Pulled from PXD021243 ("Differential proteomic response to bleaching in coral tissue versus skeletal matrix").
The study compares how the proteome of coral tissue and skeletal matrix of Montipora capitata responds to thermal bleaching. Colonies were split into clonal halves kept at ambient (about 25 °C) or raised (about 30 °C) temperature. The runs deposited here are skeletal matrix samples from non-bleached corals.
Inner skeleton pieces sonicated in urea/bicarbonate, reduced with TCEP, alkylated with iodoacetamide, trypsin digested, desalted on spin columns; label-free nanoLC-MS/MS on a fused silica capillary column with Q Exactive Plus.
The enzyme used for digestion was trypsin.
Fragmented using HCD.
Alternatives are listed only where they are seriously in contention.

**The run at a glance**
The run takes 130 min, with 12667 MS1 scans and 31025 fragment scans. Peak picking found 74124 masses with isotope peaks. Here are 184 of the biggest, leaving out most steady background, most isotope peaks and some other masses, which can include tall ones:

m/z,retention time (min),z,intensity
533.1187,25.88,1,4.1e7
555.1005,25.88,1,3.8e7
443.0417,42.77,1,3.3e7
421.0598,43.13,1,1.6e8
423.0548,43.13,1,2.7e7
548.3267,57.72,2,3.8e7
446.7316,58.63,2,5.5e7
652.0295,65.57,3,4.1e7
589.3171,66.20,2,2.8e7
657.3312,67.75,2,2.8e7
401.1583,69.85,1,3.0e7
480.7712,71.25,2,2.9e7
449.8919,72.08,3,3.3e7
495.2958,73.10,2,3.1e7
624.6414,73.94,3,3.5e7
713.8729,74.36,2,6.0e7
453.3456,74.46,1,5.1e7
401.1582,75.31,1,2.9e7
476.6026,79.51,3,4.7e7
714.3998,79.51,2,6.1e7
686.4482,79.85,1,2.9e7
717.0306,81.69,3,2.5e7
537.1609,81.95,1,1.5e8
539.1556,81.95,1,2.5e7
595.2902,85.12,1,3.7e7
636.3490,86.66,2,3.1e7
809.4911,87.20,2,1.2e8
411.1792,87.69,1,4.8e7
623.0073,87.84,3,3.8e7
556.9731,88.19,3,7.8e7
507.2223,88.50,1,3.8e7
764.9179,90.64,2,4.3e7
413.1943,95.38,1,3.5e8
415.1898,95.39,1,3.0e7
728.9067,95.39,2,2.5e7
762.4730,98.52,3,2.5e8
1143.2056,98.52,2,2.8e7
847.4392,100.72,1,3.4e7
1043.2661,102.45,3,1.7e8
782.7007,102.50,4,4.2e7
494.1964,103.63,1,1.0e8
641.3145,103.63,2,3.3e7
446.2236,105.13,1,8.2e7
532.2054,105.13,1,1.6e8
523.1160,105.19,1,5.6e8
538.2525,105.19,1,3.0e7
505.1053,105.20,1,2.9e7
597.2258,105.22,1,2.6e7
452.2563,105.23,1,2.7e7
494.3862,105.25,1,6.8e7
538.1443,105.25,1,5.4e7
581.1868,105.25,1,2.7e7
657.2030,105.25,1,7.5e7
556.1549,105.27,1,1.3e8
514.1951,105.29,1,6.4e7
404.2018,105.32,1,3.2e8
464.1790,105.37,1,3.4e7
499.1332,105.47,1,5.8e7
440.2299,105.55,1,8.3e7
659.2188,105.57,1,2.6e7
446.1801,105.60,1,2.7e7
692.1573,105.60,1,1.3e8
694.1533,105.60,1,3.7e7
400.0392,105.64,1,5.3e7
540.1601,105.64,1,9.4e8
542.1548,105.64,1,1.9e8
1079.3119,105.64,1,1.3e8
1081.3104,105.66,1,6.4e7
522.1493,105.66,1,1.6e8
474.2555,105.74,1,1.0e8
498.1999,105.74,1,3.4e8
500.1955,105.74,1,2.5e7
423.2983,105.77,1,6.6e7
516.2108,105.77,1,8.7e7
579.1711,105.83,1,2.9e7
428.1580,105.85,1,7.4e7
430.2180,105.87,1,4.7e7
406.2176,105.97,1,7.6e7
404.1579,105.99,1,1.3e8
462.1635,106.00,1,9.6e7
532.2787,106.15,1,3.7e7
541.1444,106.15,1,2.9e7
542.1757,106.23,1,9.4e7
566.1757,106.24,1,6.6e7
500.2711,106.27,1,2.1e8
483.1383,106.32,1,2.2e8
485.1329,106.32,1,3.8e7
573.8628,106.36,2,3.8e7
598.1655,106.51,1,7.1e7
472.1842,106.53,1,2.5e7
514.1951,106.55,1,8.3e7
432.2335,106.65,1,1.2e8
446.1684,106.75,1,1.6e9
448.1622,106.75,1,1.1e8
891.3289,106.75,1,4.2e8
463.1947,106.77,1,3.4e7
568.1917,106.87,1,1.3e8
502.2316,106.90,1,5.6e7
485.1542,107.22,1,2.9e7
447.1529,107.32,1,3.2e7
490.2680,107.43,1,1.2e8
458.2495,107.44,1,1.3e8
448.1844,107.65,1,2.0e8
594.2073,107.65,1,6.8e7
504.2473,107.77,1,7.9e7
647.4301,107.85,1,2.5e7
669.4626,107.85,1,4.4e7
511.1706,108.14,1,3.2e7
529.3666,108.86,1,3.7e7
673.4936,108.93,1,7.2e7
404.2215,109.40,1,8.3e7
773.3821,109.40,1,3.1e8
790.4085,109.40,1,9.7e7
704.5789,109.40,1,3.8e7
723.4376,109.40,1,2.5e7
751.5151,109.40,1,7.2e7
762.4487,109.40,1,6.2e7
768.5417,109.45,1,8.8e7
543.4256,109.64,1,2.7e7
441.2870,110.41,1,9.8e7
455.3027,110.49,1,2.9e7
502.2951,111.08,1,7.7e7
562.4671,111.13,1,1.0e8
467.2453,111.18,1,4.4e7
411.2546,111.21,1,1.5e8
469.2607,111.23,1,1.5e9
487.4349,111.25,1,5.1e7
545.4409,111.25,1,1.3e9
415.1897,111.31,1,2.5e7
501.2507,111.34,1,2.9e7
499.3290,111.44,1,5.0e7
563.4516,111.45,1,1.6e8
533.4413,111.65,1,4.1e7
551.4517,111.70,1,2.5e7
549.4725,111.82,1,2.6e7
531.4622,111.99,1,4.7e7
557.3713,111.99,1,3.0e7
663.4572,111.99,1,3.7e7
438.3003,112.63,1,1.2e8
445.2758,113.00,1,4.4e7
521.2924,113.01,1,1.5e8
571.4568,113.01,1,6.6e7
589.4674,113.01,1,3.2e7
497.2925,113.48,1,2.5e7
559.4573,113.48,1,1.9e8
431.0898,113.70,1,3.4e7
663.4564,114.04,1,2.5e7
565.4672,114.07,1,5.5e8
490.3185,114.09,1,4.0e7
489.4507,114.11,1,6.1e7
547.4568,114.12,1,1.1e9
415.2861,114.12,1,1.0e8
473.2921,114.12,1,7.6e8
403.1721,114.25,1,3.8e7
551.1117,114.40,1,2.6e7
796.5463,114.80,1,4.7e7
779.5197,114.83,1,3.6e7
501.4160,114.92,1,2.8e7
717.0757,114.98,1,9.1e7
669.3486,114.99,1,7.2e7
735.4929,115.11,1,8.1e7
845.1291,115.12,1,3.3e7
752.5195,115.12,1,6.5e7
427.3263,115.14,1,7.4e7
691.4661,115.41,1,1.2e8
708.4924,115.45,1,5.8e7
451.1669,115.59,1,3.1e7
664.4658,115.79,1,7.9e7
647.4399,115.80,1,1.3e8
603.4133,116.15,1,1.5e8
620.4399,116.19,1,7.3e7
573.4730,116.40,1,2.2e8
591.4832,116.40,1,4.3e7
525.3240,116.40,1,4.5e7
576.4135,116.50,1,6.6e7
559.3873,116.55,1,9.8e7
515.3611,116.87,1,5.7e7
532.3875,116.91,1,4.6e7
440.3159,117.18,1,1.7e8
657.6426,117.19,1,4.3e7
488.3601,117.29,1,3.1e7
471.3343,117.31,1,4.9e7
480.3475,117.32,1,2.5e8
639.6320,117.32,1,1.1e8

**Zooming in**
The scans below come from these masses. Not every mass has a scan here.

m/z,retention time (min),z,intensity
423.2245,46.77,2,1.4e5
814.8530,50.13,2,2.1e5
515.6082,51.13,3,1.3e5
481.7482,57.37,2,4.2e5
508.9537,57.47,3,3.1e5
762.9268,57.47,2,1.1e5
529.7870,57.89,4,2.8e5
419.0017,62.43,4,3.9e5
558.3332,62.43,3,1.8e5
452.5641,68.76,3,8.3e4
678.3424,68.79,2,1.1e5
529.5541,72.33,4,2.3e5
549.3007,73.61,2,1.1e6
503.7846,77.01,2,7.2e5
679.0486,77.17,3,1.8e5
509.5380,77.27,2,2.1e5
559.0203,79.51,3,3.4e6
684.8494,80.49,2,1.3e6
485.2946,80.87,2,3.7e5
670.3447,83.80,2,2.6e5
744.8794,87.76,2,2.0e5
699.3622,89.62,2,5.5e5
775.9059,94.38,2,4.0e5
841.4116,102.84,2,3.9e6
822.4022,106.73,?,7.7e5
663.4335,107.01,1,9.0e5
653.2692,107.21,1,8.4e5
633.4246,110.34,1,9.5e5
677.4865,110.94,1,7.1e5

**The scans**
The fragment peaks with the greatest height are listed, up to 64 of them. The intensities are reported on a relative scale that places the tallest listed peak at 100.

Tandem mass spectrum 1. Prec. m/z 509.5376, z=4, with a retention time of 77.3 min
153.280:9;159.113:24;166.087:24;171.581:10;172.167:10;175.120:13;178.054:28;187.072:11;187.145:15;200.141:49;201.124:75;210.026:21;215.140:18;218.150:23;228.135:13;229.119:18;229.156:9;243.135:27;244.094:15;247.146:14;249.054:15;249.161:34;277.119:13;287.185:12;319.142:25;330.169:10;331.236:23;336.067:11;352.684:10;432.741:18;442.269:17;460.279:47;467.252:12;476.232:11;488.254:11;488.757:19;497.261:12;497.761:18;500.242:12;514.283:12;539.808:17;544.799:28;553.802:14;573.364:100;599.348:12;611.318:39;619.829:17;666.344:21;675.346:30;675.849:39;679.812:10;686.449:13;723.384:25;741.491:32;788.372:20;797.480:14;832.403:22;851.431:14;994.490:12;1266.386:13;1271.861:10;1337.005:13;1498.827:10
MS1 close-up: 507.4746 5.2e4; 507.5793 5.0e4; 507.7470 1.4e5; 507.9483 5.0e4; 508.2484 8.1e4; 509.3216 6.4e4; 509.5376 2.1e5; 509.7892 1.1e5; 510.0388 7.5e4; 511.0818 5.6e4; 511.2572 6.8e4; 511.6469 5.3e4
Best match: NIKHN(+0.98)GNLTLDQIIEIAK
Match confidence: 65%
Alternatives: NIKHNGN(+0.98)LTLDQIIEIAK (prob. 15%); N(+0.98)IKHNGNLTLDQIIEIAK (prob. 10%)
Same sequence; the site is what is uncertain.
Marked peaks (first sequence):
mz,ion
187.145,int. LT-CO
200.141,a2
201.124,y2-NH3
215.140,int. LT
218.150,y2
228.135,b2
229.119,int. LD
243.135,int. IE
244.094,int. DQ
247.146,b4²⁺
287.185,y5²⁺
330.169,int. TLD
331.236,y3
442.269,y4-H2O
460.279,y4
497.261,b9²⁺
544.799,b10-H2O²⁺
553.802,b10²⁺
573.364,y5
611.318,b11²⁺
666.344,b12-H2O²⁺
675.346,b12²⁺
675.849,b12²⁺+i
686.449,y6
797.480,y7-NH3

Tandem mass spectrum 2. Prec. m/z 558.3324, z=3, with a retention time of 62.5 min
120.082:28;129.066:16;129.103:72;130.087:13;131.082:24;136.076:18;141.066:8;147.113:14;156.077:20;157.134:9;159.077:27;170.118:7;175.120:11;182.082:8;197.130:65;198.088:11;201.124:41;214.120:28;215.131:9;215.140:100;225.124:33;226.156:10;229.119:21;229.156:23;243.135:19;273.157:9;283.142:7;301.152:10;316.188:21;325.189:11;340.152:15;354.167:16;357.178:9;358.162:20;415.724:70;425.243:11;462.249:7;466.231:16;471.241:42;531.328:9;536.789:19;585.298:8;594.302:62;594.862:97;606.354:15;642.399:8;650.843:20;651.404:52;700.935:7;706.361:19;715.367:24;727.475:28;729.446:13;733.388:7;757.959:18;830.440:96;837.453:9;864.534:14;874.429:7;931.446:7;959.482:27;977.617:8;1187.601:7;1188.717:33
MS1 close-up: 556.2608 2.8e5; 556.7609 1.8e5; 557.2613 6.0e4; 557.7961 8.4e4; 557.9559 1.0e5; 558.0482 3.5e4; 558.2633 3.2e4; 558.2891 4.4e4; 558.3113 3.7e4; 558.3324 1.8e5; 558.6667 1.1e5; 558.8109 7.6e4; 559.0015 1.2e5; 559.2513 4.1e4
Best match: ASGGVLPNIHPELLKK
Match confidence: 99%
Marked peaks:
mz,ion
129.103,y1-H2O
130.087,y1-NH3
131.082,a2
141.066,b2-H2O
147.113,y1
159.077,b2
198.088,b3-H2O
214.120,int. GGV
301.152,int. SGGV
325.189,int. LPN
462.249,int. PNIH
594.862,y10²⁺
642.399,y11-H2O²⁺
651.404,y11²⁺
700.935,y12²⁺
727.475,y6
729.446,y13²⁺
757.959,y14²⁺
864.534,y7
977.617,y8
1188.717,y10

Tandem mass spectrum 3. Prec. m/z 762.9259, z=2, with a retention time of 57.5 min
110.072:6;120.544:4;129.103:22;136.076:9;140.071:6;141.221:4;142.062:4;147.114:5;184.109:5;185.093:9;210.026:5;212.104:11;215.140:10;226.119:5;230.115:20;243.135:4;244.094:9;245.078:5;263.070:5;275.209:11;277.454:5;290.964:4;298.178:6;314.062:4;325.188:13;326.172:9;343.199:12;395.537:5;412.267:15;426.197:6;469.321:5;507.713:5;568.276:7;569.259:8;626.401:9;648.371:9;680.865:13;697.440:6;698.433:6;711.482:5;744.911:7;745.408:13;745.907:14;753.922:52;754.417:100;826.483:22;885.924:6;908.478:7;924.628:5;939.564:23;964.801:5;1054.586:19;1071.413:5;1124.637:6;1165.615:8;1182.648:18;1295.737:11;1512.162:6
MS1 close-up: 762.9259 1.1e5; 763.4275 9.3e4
Best match: QTIQDLEATIHKK
Match confidence: 99%
Marked peaks:
mz,ion
110.072,imm H
129.103,y1-H2O
147.114,y1
212.104,b2-H2O
215.140,int. TI
230.115,b2
243.135,int. LE
244.094,int. QD
275.209,y2
325.188,b3-H2O
326.172,b3-NH3
343.199,b3
412.267,y3
568.276,b5-H2O
569.259,b5-NH3
626.401,y5
648.371,y11²⁺
680.865,b12-H2O²⁺
697.440,y6
753.922,parent-H2O²⁺
754.417,parent-NH3²⁺
826.483,y7
939.564,y8
1054.586,y9
1165.615,y10-NH3
1182.648,y10
1295.737,y11

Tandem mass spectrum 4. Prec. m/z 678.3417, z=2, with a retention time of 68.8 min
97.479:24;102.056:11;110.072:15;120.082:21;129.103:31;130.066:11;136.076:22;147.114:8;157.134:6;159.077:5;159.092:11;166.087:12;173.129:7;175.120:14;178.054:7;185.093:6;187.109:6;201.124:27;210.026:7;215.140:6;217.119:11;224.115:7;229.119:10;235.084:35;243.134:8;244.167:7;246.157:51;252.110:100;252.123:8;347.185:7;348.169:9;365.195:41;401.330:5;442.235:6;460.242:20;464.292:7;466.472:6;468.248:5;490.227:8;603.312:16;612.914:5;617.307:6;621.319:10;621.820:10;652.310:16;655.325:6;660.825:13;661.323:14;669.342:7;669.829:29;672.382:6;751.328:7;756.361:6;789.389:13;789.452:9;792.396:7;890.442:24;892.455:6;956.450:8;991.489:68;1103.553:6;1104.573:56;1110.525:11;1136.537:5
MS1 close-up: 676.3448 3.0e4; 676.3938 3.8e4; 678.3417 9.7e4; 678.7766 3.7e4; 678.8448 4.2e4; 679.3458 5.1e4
Best match: NHLTTWLEDAR
Match confidence: 99%
Marked peaks:
mz,ion
102.056,imm E
110.072,imm H
159.092,imm W
175.120,y1
215.140,int. LT
224.115,a2
235.084,b2-NH3
243.134,int. LE
246.157,y2
252.110,b2
347.185,b3-H2O
348.169,b3-NH3
365.195,b3
490.227,y4
603.312,y5
621.319,y10²⁺
621.820,y10²⁺+i
669.342,parent-H2O²⁺
669.829,parent-NH3²⁺
789.389,y6
890.442,y7
991.489,y8
1104.573,y9
1110.525,b9

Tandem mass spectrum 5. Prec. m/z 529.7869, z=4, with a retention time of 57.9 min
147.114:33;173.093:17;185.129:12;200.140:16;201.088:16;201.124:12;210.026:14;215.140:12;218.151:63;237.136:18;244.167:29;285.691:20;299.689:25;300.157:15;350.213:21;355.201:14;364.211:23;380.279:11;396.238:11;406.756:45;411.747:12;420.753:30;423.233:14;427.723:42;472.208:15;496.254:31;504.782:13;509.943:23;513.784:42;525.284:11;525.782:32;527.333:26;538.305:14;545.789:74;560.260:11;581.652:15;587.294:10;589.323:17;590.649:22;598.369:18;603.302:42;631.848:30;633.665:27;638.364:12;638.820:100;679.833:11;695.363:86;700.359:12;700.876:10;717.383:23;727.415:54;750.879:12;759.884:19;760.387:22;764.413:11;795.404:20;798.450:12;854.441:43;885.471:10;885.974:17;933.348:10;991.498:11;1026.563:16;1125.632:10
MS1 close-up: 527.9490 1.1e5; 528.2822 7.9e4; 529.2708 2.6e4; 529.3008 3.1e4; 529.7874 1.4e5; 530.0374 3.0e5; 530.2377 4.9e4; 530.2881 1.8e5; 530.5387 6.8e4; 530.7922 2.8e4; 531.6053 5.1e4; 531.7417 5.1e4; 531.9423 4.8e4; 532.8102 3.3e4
Best match: RKLEAELADVHHQLEEAK
Match confidence: 99%
Marked peaks:
mz,ion
147.114,y1
173.093,int. EA-CO
185.129,int. LA
200.140,y2-H2O
201.088,int. EA
201.124,y2-NH3
218.151,y2
237.136,int. VH
299.689,b5²⁺
300.157,int. LAD
355.201,b6-H2O²⁺
364.211,b6²⁺
380.279,b3-H2O
411.747,b7-H2O²⁺
420.753,b7²⁺
427.723,y7²⁺
496.254,y8²⁺
504.782,b9-H2O²⁺
509.943,b13³⁺
513.784,b9²⁺
525.284,parent-H2O⁴⁺
527.333,b4
545.789,y9²⁺
589.323,y5
590.649,b15³⁺
598.369,b5
603.302,y10²⁺
631.848,b11²⁺
633.665,b16³⁺
638.820,y11²⁺
695.363,y12²⁺
700.359,y6-NH3
717.383,y6
727.415,b6
750.879,y13-H2O²⁺
759.884,y13²⁺
760.387,y13²⁺+i
764.413,b13²⁺
795.404,y14²⁺
854.441,y7
885.471,b15²⁺
885.974,b15²⁺+i
991.498,y8
1026.563,b9
1125.632,b10

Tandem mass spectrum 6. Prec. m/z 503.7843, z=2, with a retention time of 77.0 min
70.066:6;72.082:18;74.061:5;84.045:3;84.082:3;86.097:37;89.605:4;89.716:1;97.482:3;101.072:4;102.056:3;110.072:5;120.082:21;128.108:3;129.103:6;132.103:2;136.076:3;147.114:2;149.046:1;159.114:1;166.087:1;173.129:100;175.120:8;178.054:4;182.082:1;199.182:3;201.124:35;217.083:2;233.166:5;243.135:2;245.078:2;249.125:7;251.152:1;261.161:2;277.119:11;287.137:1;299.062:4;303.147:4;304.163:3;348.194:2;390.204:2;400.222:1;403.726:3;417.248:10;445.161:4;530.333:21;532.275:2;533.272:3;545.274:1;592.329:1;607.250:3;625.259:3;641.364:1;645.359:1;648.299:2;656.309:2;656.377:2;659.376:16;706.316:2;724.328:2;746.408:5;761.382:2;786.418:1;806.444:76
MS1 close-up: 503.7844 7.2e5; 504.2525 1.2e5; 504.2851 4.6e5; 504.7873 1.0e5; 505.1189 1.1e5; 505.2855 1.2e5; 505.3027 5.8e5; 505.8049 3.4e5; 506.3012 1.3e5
Best match: TVFEIIER
Match confidence: 98%
Marked peaks:
mz,ion
72.082,imm V
74.061,a1
84.045,imm E-H2O
86.097,imm L/I
102.056,imm E
120.082,imm F
173.129,a2
175.120,y1
201.124,b2
243.135,int. EI
249.125,int. FE-CO
277.119,int. FE
287.137,y2-NH3
304.163,y2
348.194,b3
390.204,int. FEI
400.222,y3-NH3
403.726,y6²⁺
417.248,y3
530.333,y4
641.364,y5-H2O
659.376,y5
806.444,y6

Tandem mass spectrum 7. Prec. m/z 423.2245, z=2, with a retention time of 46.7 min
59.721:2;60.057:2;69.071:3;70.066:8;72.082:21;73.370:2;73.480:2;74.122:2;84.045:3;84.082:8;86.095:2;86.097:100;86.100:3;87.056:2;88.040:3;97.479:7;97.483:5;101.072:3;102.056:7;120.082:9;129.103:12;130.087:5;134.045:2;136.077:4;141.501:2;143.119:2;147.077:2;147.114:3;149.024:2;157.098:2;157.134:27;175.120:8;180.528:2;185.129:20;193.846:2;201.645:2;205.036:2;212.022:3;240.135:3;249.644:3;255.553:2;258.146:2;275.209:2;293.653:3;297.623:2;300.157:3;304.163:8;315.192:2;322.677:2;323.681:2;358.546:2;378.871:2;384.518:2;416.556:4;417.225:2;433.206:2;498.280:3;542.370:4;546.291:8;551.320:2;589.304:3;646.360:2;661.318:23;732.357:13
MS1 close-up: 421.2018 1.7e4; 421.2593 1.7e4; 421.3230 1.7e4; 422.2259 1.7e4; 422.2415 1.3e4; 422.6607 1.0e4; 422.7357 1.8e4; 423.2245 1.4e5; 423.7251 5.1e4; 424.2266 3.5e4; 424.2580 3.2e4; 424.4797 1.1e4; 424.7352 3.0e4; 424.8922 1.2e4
Best match: IADLEER
Match confidence: 99%
Marked peaks:
mz,ion
84.045,imm E-H2O
86.097,imm L/I
88.040,imm D
102.056,imm E
157.134,a2
175.120,y1
185.129,b2
300.157,b3
304.163,y2
433.206,y3
546.291,y4
661.318,y5
732.357,y6

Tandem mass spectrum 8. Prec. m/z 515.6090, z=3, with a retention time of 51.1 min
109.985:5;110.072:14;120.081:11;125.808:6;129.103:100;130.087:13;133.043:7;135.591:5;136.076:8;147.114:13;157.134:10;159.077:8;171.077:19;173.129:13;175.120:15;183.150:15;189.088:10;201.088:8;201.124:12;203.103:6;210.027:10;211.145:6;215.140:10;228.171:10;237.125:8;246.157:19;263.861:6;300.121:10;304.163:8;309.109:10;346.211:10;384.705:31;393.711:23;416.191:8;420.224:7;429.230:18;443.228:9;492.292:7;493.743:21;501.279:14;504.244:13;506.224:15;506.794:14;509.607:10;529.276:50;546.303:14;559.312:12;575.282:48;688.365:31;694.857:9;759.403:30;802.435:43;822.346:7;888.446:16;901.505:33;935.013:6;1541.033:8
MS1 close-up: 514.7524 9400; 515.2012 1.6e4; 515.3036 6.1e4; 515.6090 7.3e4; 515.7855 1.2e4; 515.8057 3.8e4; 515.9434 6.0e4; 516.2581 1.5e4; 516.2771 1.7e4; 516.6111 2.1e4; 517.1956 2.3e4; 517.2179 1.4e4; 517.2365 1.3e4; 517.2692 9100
Best match: RDSGIKEALAEEAR
Match confidence: 99%
Marked peaks:
mz,ion
175.120,y1
246.157,y2
384.705,b7-H2O²⁺
393.711,b7²⁺
416.191,b4
420.224,b8-H2O²⁺
429.230,b8²⁺
501.279,a5
504.244,y4
509.607,parent-H2O³⁺
529.276,b5
575.282,y5
688.365,y6
694.857,y13²⁺
759.403,y7
888.446,y8

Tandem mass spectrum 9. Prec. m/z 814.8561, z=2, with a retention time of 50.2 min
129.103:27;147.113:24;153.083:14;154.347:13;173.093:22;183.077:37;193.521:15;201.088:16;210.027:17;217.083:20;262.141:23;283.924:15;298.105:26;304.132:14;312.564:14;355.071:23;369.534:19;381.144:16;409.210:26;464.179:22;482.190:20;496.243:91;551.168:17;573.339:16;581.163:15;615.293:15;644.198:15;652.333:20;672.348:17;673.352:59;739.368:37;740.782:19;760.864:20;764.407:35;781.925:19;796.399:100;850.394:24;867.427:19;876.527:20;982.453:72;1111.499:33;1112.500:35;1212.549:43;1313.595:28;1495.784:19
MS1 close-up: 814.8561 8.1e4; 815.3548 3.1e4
Best match: EADTTEDQSGVSFDK
Match confidence: 99%
Marked peaks:
mz,ion
129.103,y1-H2O
147.113,y1
173.093,a2
183.077,b2-H2O
201.088,b2
217.083,int. DT
262.141,y2
298.105,b3-H2O
409.210,y3
496.243,y4
652.333,y6
739.368,y7
850.394,y8-NH3
867.427,y8
982.453,y9
1111.499,y10
1112.500,y10+i
1212.549,y11
1313.595,y12

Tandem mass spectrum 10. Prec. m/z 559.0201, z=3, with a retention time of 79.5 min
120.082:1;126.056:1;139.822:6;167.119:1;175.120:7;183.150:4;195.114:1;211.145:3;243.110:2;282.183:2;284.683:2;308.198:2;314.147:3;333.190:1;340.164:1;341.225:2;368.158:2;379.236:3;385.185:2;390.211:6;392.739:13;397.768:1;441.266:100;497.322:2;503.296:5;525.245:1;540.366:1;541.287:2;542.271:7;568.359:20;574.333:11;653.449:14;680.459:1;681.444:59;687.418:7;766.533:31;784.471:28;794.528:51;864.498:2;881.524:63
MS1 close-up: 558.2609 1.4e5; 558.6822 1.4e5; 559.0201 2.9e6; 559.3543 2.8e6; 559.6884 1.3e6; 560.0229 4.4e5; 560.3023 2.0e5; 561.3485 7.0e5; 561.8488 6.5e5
Best match: unknown

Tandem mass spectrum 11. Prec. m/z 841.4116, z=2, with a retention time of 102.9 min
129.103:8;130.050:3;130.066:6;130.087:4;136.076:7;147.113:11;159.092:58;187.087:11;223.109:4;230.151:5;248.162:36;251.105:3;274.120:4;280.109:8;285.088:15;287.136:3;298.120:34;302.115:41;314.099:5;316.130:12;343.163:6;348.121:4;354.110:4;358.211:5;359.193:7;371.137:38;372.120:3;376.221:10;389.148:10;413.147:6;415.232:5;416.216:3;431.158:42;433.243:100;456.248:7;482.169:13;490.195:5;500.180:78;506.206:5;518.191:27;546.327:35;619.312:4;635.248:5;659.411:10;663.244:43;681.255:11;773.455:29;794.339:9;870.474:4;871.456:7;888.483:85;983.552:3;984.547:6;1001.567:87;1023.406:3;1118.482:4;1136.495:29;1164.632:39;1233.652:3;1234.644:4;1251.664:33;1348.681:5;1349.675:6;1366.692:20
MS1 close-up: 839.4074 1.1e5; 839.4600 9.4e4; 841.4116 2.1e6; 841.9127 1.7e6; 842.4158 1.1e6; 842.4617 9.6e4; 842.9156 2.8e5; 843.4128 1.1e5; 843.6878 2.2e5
Best match: (+42.01)-SWDSYIDNLVAQTK
Match confidence: 99%
Marked peaks:
mz,ion
129.103,y1-H2O
130.050,b1
130.087,y1-NH3
136.076,imm Y
147.113,y1
159.092,imm W
223.109,int. SY-CO
230.151,y2-H2O
248.162,y2
251.105,int. SY
274.120,int. WD-CO
298.120,b2-H2O
302.115,int. WD
316.130,b2
343.163,int. IDN
358.211,y3-H2O
359.193,y3-NH3
371.137,int. WDS-H2O
376.221,y3
389.148,int. WDS
413.147,b3-H2O
431.158,b3
456.248,int. IDNL
490.195,a4
500.180,b4-H2O
518.191,b4
546.327,y5
659.411,y6
663.244,b5-H2O
681.255,b5
773.455,y7
794.339,b6
870.474,y8-H2O
871.456,y8-NH3
888.483,y8
983.552,y9-H2O
984.547,y9-NH3
1001.567,y9
1023.406,b8
1118.482,b9-H2O
1136.495,b9
1164.632,y10
1233.652,y11-H2O
1234.644,y11-NH3
1251.664,y11
1348.681,y12-H2O
1349.675,y12-NH3
1366.692,y12

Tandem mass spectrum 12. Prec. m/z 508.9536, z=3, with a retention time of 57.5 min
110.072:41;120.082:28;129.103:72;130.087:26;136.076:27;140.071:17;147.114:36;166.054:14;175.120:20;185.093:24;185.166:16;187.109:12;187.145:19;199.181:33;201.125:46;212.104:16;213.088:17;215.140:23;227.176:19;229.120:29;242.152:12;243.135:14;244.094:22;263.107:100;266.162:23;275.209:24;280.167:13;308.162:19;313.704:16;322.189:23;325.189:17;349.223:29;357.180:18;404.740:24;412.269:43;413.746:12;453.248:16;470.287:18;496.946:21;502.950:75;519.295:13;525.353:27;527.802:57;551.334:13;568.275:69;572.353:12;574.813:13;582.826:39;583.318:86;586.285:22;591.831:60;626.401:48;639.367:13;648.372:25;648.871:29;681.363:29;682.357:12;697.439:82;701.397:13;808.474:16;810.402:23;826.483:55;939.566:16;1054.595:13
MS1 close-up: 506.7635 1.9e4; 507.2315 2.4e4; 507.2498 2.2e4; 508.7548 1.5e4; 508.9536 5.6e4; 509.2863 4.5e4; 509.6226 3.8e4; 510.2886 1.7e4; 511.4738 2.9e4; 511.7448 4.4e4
The same neutral mass as scan 3, at another charge and at about the same time. The peaks in common include that scan's y2, y3, y5, y6, y7, y8, y9 and y11²⁺.
Best match: QTIQDLEATIHKK
Match confidence: 99%
Marked peaks:
mz,ion
110.072,imm H
129.103,y1-H2O
130.087,y1-NH3
147.114,y1
187.145,int. TI-CO
201.125,int. DL-CO
212.104,b2-H2O
213.088,b2-NH3
215.140,int. TI
229.120,int. DL
242.152,int. IQ
243.135,int. LE
244.094,int. QD
266.162,int. HK
275.209,y2
313.704,y5²⁺
325.189,b3-H2O
349.223,y6²⁺
357.180,int. IQD
404.740,y7-H2O²⁺
412.269,y3
413.746,y7²⁺
453.248,b4-H2O
470.287,y8²⁺
502.950,parent-H2O³⁺
525.353,y4
527.802,y9²⁺
568.275,b5-H2O
582.826,y10-H2O²⁺
583.318,y10-NH3²⁺
586.285,b5
591.831,y10²⁺
626.401,y5
639.367,y11-H2O²⁺
648.372,y11²⁺
648.871,y11²⁺+i
681.363,b6-H2O
697.439,y6
808.474,y7-H2O
810.402,b7-H2O
826.483,y7
939.566,y8
1054.595,y9

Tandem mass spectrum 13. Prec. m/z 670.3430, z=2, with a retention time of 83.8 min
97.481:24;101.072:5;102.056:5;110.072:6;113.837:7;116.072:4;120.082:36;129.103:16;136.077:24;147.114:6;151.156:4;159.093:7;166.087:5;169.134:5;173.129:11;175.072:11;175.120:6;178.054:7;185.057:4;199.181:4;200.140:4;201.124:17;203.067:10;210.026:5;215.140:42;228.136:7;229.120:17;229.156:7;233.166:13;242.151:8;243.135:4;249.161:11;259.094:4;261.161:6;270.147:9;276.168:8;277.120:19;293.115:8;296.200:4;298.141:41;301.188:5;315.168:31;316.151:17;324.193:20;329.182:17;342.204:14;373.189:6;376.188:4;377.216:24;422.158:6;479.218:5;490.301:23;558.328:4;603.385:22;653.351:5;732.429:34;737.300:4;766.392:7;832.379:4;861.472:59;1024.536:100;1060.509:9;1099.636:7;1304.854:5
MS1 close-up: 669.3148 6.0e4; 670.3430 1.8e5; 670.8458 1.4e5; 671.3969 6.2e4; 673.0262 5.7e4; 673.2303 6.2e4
Best match: DSIYEELLTTR
Match confidence: 99%
Marked peaks:
mz,ion
102.056,imm E
136.077,imm Y
173.129,int. SI-CO
175.072,a2
175.120,y1
185.057,b2-H2O
201.124,int. SI
203.067,b2
215.140,int. LT
243.135,int. EL
259.094,int. EE
276.168,y2
293.115,int. YE
298.141,b3-H2O
316.151,b3
377.216,y3
422.158,int. YEE
479.218,b4
490.301,y4
603.385,y5
732.429,y6
737.300,b6
832.379,b7-H2O
861.472,y7
1024.536,y8

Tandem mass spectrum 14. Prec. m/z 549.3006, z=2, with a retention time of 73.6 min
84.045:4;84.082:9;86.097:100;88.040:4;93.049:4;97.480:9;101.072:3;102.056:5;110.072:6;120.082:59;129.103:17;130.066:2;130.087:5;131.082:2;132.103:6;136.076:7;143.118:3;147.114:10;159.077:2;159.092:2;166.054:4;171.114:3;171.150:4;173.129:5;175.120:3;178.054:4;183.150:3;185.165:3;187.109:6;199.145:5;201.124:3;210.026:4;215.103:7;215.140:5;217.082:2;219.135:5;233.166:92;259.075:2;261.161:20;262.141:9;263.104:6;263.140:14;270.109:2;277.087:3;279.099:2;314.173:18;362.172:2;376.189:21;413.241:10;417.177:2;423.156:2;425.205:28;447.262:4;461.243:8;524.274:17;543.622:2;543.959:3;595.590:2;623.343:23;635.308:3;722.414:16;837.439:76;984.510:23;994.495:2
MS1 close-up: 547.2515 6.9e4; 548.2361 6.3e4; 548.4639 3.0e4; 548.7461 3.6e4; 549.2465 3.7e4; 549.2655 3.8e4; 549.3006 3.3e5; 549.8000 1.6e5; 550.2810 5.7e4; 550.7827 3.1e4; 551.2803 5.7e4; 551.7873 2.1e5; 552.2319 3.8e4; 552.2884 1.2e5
Best match: LFDVVVYDK
Match confidence: 99%
Marked peaks:
mz,ion
84.082,imm K-NH3
86.097,imm L/I
88.040,imm D
120.082,imm F
129.103,y1-H2O
130.087,y1-NH3
136.076,imm Y
147.114,y1
171.150,int. VV-CO
187.109,int. DV-CO
199.145,int. VV
215.103,int. DV
233.166,a2
261.161,b2
262.141,y2
263.104,int. FD
263.140,int. VY
279.099,int. YD
314.173,int. DVV
362.172,int. FDV
376.189,b3
413.241,int. DVVV
425.205,y3
461.243,int. FDVV
524.274,y4
623.343,y5
722.414,y6
837.439,y7
984.510,y8

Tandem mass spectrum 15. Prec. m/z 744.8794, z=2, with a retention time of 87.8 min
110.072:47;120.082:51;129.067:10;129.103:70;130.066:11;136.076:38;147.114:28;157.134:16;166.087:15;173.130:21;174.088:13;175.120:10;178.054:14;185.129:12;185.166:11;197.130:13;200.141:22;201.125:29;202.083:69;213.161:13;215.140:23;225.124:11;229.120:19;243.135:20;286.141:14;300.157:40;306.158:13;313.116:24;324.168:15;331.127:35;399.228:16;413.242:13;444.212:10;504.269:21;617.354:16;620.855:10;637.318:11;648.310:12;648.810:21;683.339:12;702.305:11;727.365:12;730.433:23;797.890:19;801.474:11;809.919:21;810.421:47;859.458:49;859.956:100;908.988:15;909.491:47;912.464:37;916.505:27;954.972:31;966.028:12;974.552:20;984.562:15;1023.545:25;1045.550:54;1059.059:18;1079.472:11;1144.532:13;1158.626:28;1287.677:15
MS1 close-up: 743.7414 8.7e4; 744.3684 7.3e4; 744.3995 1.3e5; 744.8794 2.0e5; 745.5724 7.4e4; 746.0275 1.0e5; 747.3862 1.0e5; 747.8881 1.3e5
Best match: NSELEDALIDLEK
Match confidence: 99%
Marked peaks:
mz,ion
129.103,y1-H2O
147.114,y1
174.088,a2
202.083,b2
300.157,int. DAL
313.116,b3-H2O
331.127,b3
413.242,int. DALI
444.212,b4
504.269,y4
617.354,y5
730.433,y6
801.474,y7
916.505,y8
1045.550,y9
1158.626,y10
1287.677,y11

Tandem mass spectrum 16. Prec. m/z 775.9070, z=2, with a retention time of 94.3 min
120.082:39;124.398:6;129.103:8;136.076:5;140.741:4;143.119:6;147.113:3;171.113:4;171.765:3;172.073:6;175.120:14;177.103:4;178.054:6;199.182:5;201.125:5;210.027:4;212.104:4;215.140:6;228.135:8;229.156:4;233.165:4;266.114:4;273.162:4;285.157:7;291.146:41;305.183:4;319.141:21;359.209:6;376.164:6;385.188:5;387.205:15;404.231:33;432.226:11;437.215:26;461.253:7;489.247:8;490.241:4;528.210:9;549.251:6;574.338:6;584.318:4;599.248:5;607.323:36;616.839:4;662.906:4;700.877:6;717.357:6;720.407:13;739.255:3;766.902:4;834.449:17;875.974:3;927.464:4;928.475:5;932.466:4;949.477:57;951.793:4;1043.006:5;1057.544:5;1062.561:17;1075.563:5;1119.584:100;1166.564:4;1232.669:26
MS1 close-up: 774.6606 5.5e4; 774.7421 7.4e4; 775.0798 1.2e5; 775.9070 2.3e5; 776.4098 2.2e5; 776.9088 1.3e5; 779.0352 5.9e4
Best match: GGGFLGLDNIGIFDR
Match confidence: 99%
Marked peaks:
mz,ion
120.082,imm F
143.119,int. LG-CO
171.113,int. LG
172.073,b3
175.120,y1
228.135,int. NI
285.157,int. NIG
291.146,a4
319.141,b4
404.231,a5
432.226,b5
437.215,y3
461.253,a6
489.247,b6
584.318,b7-H2O
607.323,y5
616.839,y11²⁺
717.357,b8
720.407,y6
766.902,parent-H2O²⁺
834.449,y7
927.464,b10-NH3
928.475,b10-NH3+i
949.477,y8
1062.561,y9
1119.584,y10
1232.669,y11

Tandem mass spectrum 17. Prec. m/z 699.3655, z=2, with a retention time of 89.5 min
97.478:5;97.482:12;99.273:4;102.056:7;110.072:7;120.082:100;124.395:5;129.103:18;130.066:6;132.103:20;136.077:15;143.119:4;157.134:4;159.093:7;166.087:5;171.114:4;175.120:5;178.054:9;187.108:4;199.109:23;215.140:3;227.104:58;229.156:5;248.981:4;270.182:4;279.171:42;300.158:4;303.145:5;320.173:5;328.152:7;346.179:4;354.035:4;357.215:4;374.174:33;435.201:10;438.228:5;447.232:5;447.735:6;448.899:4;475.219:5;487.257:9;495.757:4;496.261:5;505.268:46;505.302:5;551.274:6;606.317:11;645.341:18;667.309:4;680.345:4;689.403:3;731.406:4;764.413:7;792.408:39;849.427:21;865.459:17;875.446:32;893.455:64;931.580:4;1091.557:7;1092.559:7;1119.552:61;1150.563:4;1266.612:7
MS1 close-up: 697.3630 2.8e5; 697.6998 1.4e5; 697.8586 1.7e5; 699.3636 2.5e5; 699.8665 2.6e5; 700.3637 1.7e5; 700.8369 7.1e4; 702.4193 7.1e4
Best match: YRDPLFTPEFI
Match confidence: 99%
Marked peaks:
mz,ion
102.056,imm E
120.082,imm F
132.103,y1
136.077,imm Y
171.114,int. TP-CO
199.109,int. TP
227.104,int. PE
279.171,y2
303.145,b2-NH3
320.173,b2
328.152,int. TPE
346.179,int. FTP
374.174,int. PEF
435.201,b3
438.228,b7-H2O²⁺
447.232,b7²⁺
447.735,b7²⁺+i
475.219,int. FTPE
487.257,y4-H2O
495.757,b8²⁺
505.268,y4
551.274,b9-H2O²⁺
606.317,y5
645.341,b5
764.413,a6
792.408,b6
865.459,a7
875.446,b7-H2O
893.455,b7
1091.557,a9
1092.559,a9+i
1119.552,b9
1266.612,b10

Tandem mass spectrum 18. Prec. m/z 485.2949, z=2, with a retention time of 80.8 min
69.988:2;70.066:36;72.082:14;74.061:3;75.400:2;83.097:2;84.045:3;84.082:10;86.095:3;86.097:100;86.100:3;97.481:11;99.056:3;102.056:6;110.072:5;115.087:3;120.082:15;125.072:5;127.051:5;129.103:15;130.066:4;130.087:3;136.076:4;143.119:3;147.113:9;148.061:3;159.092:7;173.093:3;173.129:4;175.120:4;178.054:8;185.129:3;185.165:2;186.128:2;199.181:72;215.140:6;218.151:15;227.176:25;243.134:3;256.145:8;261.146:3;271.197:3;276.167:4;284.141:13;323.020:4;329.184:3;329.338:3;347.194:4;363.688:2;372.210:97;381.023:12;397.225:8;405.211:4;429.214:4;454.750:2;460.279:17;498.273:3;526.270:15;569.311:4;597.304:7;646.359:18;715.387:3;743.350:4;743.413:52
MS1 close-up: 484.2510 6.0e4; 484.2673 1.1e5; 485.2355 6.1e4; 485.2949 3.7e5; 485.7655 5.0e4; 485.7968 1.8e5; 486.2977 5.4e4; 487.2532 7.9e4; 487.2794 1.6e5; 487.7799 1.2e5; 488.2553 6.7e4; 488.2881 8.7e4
Best match: LLPWLEAK
Match confidence: 99%
Marked peaks:
mz,ion
70.066,imm P
84.045,imm E-H2O
84.082,imm K-NH3
86.097,imm L/I
102.056,imm E
129.103,y1-H2O
130.087,y1-NH3
147.113,y1
159.092,imm W
199.181,a2
215.140,int. LE-CO
218.151,y2
227.176,b2
243.134,int. LE
256.145,int. PW-CO
284.141,int. PW
329.184,y3-H2O
347.194,y3
372.210,y6²⁺
397.225,int. LPW
429.214,int. WLE
460.279,y4
526.270,int. PWLE
597.304,int. PWLEA
646.359,y5
743.413,y6

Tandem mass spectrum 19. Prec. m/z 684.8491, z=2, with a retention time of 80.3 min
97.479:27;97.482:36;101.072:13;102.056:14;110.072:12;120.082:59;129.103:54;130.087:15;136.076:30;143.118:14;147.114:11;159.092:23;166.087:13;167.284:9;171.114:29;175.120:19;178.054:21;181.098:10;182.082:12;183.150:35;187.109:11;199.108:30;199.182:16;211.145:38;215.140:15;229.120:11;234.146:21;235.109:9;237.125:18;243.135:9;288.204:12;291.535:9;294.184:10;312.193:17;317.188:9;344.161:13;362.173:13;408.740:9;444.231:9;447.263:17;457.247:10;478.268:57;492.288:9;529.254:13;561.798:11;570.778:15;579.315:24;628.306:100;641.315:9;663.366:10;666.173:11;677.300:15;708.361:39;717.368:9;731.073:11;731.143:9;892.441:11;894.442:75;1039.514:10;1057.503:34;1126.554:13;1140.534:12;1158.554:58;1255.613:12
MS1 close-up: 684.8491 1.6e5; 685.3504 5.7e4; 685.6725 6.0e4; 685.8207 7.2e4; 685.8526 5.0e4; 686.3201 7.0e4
Best match: LPTYWETPFSK
Match confidence: 99%
Marked peaks:
mz,ion
102.056,imm E
120.082,imm F
129.103,y1-H2O
130.087,y1-NH3
136.076,imm Y
147.114,y1
159.092,imm W
171.114,int. PT-CO
181.098,int. PT-H2O
183.150,a2
199.108,int. PT
211.145,b2
234.146,y2
235.109,int. FS
294.184,b3-H2O
312.193,b3
344.161,int. PTY-H2O
362.173,int. PTY
457.247,b4-H2O
478.268,y4
529.254,y8²⁺
570.778,y9-H2O²⁺
579.315,y5
628.306,y10²⁺
677.300,int. PTYWE
708.361,y6
894.442,y7
1057.503,y8
1140.534,y9-H2O
1158.554,y9
1255.613,y10

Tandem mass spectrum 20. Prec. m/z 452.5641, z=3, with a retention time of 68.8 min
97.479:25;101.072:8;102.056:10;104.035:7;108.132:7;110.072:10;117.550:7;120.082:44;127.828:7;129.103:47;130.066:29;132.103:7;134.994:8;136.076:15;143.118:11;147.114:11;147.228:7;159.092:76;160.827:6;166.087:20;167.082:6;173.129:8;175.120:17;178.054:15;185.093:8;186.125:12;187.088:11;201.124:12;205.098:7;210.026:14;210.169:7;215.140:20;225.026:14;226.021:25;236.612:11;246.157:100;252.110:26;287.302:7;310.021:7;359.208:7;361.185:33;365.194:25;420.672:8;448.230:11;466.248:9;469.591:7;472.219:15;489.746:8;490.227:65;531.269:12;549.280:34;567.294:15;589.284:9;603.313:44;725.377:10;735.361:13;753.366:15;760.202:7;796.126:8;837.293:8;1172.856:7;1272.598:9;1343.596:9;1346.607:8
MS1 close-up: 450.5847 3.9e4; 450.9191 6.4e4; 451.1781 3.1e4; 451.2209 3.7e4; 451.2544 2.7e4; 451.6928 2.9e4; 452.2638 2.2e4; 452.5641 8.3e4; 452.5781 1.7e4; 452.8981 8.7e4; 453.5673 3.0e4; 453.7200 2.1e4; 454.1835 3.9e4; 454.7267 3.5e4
The same neutral mass as scan 4, in a different charge state and at about the same time. Shared peaks include scan 4's b2, b3, y1, y2, y4 and y5.
Best match: NHLTTWLEDAR
Match confidence: 99%
Marked peaks:
mz,ion
102.056,imm E
110.072,imm H
159.092,imm W
175.120,y1
215.140,int. LT
236.612,y4-H2O²⁺
246.157,y2
252.110,b2
361.185,y3
365.194,b3
448.230,b4-H2O
466.248,b4
472.219,y4-H2O
490.227,y4
549.280,b5-H2O
567.294,b5
603.313,y5
725.377,a6
735.361,b6-H2O
753.366,b6

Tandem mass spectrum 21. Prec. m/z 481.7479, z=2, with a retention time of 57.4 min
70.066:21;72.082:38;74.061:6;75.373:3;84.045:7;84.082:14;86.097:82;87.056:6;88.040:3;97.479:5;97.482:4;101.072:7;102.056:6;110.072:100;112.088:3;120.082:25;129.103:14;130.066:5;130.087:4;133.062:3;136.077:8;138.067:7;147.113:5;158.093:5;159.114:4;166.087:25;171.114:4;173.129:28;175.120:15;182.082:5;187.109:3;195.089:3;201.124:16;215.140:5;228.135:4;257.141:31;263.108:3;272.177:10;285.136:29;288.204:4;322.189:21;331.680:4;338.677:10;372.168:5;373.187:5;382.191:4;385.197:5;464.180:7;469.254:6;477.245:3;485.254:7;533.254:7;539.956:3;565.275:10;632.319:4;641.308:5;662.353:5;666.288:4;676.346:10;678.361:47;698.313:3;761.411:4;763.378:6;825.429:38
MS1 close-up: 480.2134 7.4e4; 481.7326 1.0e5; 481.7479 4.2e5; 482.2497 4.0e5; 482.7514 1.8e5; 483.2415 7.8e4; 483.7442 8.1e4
Best match: HFLNEFR
Match confidence: 98%
Marked peaks:
mz,ion
84.045,imm E-H2O
86.097,imm L/I
87.056,imm N
102.056,imm E
110.072,imm H
112.088,imm R-NH3
120.082,imm F
158.093,y1-NH3
175.120,y1
228.135,int. LN
257.141,a2
285.136,b2
322.189,y2
565.275,y4
641.308,b5
678.361,y5
825.429,y6

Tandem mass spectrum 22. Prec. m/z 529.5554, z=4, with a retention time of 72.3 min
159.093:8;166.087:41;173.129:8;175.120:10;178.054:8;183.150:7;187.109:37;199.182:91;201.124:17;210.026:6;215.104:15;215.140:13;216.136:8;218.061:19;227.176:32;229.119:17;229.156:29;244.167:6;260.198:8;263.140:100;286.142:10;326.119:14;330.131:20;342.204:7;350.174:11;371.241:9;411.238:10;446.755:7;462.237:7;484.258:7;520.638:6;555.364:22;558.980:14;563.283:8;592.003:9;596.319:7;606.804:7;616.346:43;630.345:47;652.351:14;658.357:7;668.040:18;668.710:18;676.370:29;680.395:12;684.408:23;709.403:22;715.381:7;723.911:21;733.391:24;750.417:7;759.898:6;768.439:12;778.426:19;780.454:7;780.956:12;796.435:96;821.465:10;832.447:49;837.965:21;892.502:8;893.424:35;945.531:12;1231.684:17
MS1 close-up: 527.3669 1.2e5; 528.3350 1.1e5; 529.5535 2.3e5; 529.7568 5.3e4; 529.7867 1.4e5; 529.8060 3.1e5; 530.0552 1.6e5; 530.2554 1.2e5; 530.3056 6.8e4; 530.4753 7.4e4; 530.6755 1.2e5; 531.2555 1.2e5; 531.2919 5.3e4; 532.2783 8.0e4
Best match: LLDVDLSKPLEAHEALPVR
Match confidence: 99%
Marked peaks:
mz,ion
175.120,y1
199.182,a2
227.176,b2
330.131,int. DVD
342.204,b3
371.241,y3
411.238,y7²⁺
446.755,y8²⁺
520.638,y14³⁺
555.364,y5
558.980,y15³⁺
592.003,y16³⁺
616.346,y11²⁺
630.345,y17³⁺
668.040,y18³⁺
680.395,y12²⁺
684.408,y6
723.911,y13²⁺
780.454,y14²⁺
780.956,y14²⁺+i
821.465,y7
837.965,y15²⁺
892.502,y8
1231.684,y11

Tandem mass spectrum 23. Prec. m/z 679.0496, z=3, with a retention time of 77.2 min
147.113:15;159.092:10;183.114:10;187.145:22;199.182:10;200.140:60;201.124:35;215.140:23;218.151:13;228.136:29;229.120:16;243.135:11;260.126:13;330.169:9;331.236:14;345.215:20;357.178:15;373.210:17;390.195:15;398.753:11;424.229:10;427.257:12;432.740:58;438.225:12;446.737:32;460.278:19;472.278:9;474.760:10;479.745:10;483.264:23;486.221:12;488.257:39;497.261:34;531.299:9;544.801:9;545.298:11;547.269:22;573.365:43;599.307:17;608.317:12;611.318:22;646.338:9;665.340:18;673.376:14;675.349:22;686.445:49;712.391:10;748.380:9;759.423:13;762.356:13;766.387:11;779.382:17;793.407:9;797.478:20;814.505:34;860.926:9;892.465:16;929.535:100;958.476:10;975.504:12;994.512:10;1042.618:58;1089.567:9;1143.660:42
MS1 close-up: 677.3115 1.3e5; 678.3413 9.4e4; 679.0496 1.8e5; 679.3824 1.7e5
Best match: NIKHN(+0.98)GNLTLDQIIEIAK
Match confidence: 85%
Alternatives: N(+0.98)IKHNGNLTLDQIIEIAK (prob. 5%)
Same sequence; the site is what is uncertain.
Marked peaks (first sequence):
mz,ion
147.113,y1
187.145,int. LT-CO
200.140,a2
201.124,y2-NH3
215.140,int. LT
218.151,y2
228.136,b2
229.120,int. LD
243.135,int. IE
330.169,int. TLD
331.236,y3
357.178,int. LDQ
390.195,b7²⁺
398.753,y7-H2O²⁺
427.257,int. IEIA
438.225,b8-NH3²⁺
446.737,b8²⁺
460.278,y4
488.257,b9-H2O²⁺
497.261,b9²⁺
544.801,b10-H2O²⁺
545.298,b10-H2O²⁺+i
573.365,y5
608.317,b5
611.318,b11²⁺
665.340,b6
673.376,parent-NH3³⁺
675.349,b12²⁺
686.445,y6
762.356,b7-NH3
779.382,b7
797.478,y7-NH3
814.505,y7
892.465,b8
929.535,y8
975.504,b9-H2O
1042.618,y9
1089.567,b10-NH3
1143.660,y10

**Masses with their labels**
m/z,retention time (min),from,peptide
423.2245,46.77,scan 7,IADLEER
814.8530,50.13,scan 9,EADTTEDQSGVSFDK
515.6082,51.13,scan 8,RDSGIKEALAEEAR
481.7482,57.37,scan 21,HFLNEFR
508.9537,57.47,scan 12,QTIQDLEATIHKK
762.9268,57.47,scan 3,QTIQDLEATIHKK
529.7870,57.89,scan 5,RKLEAELADVHHQLEEAK
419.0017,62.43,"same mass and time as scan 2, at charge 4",ASGGVLPNIHPELLKK
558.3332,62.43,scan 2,ASGGVLPNIHPELLKK
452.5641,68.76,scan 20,NHLTTWLEDAR
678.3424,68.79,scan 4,NHLTTWLEDAR
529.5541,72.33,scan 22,LLDVDLSKPLEAHEALPVR
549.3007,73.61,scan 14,LFDVVVYDK
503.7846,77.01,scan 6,TVFEIIER
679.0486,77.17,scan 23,NIKHN(+0.98)GNLTLDQIIEIAK (site uncertain)
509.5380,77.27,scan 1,NIKHN(+0.98)GNLTLDQIIEIAK (site uncertain)
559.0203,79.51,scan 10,unassigned
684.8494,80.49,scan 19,LPTYWETPFSK
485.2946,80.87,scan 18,LLPWLEAK
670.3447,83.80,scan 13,DSIYEELLTTR
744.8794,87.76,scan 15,NSELEDALIDLEK
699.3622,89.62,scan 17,YRDPLFTPEFI
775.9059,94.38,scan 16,GGGFLGLDNIGIFDR
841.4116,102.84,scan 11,(+42.01)-SWDSYIDNLVAQTK
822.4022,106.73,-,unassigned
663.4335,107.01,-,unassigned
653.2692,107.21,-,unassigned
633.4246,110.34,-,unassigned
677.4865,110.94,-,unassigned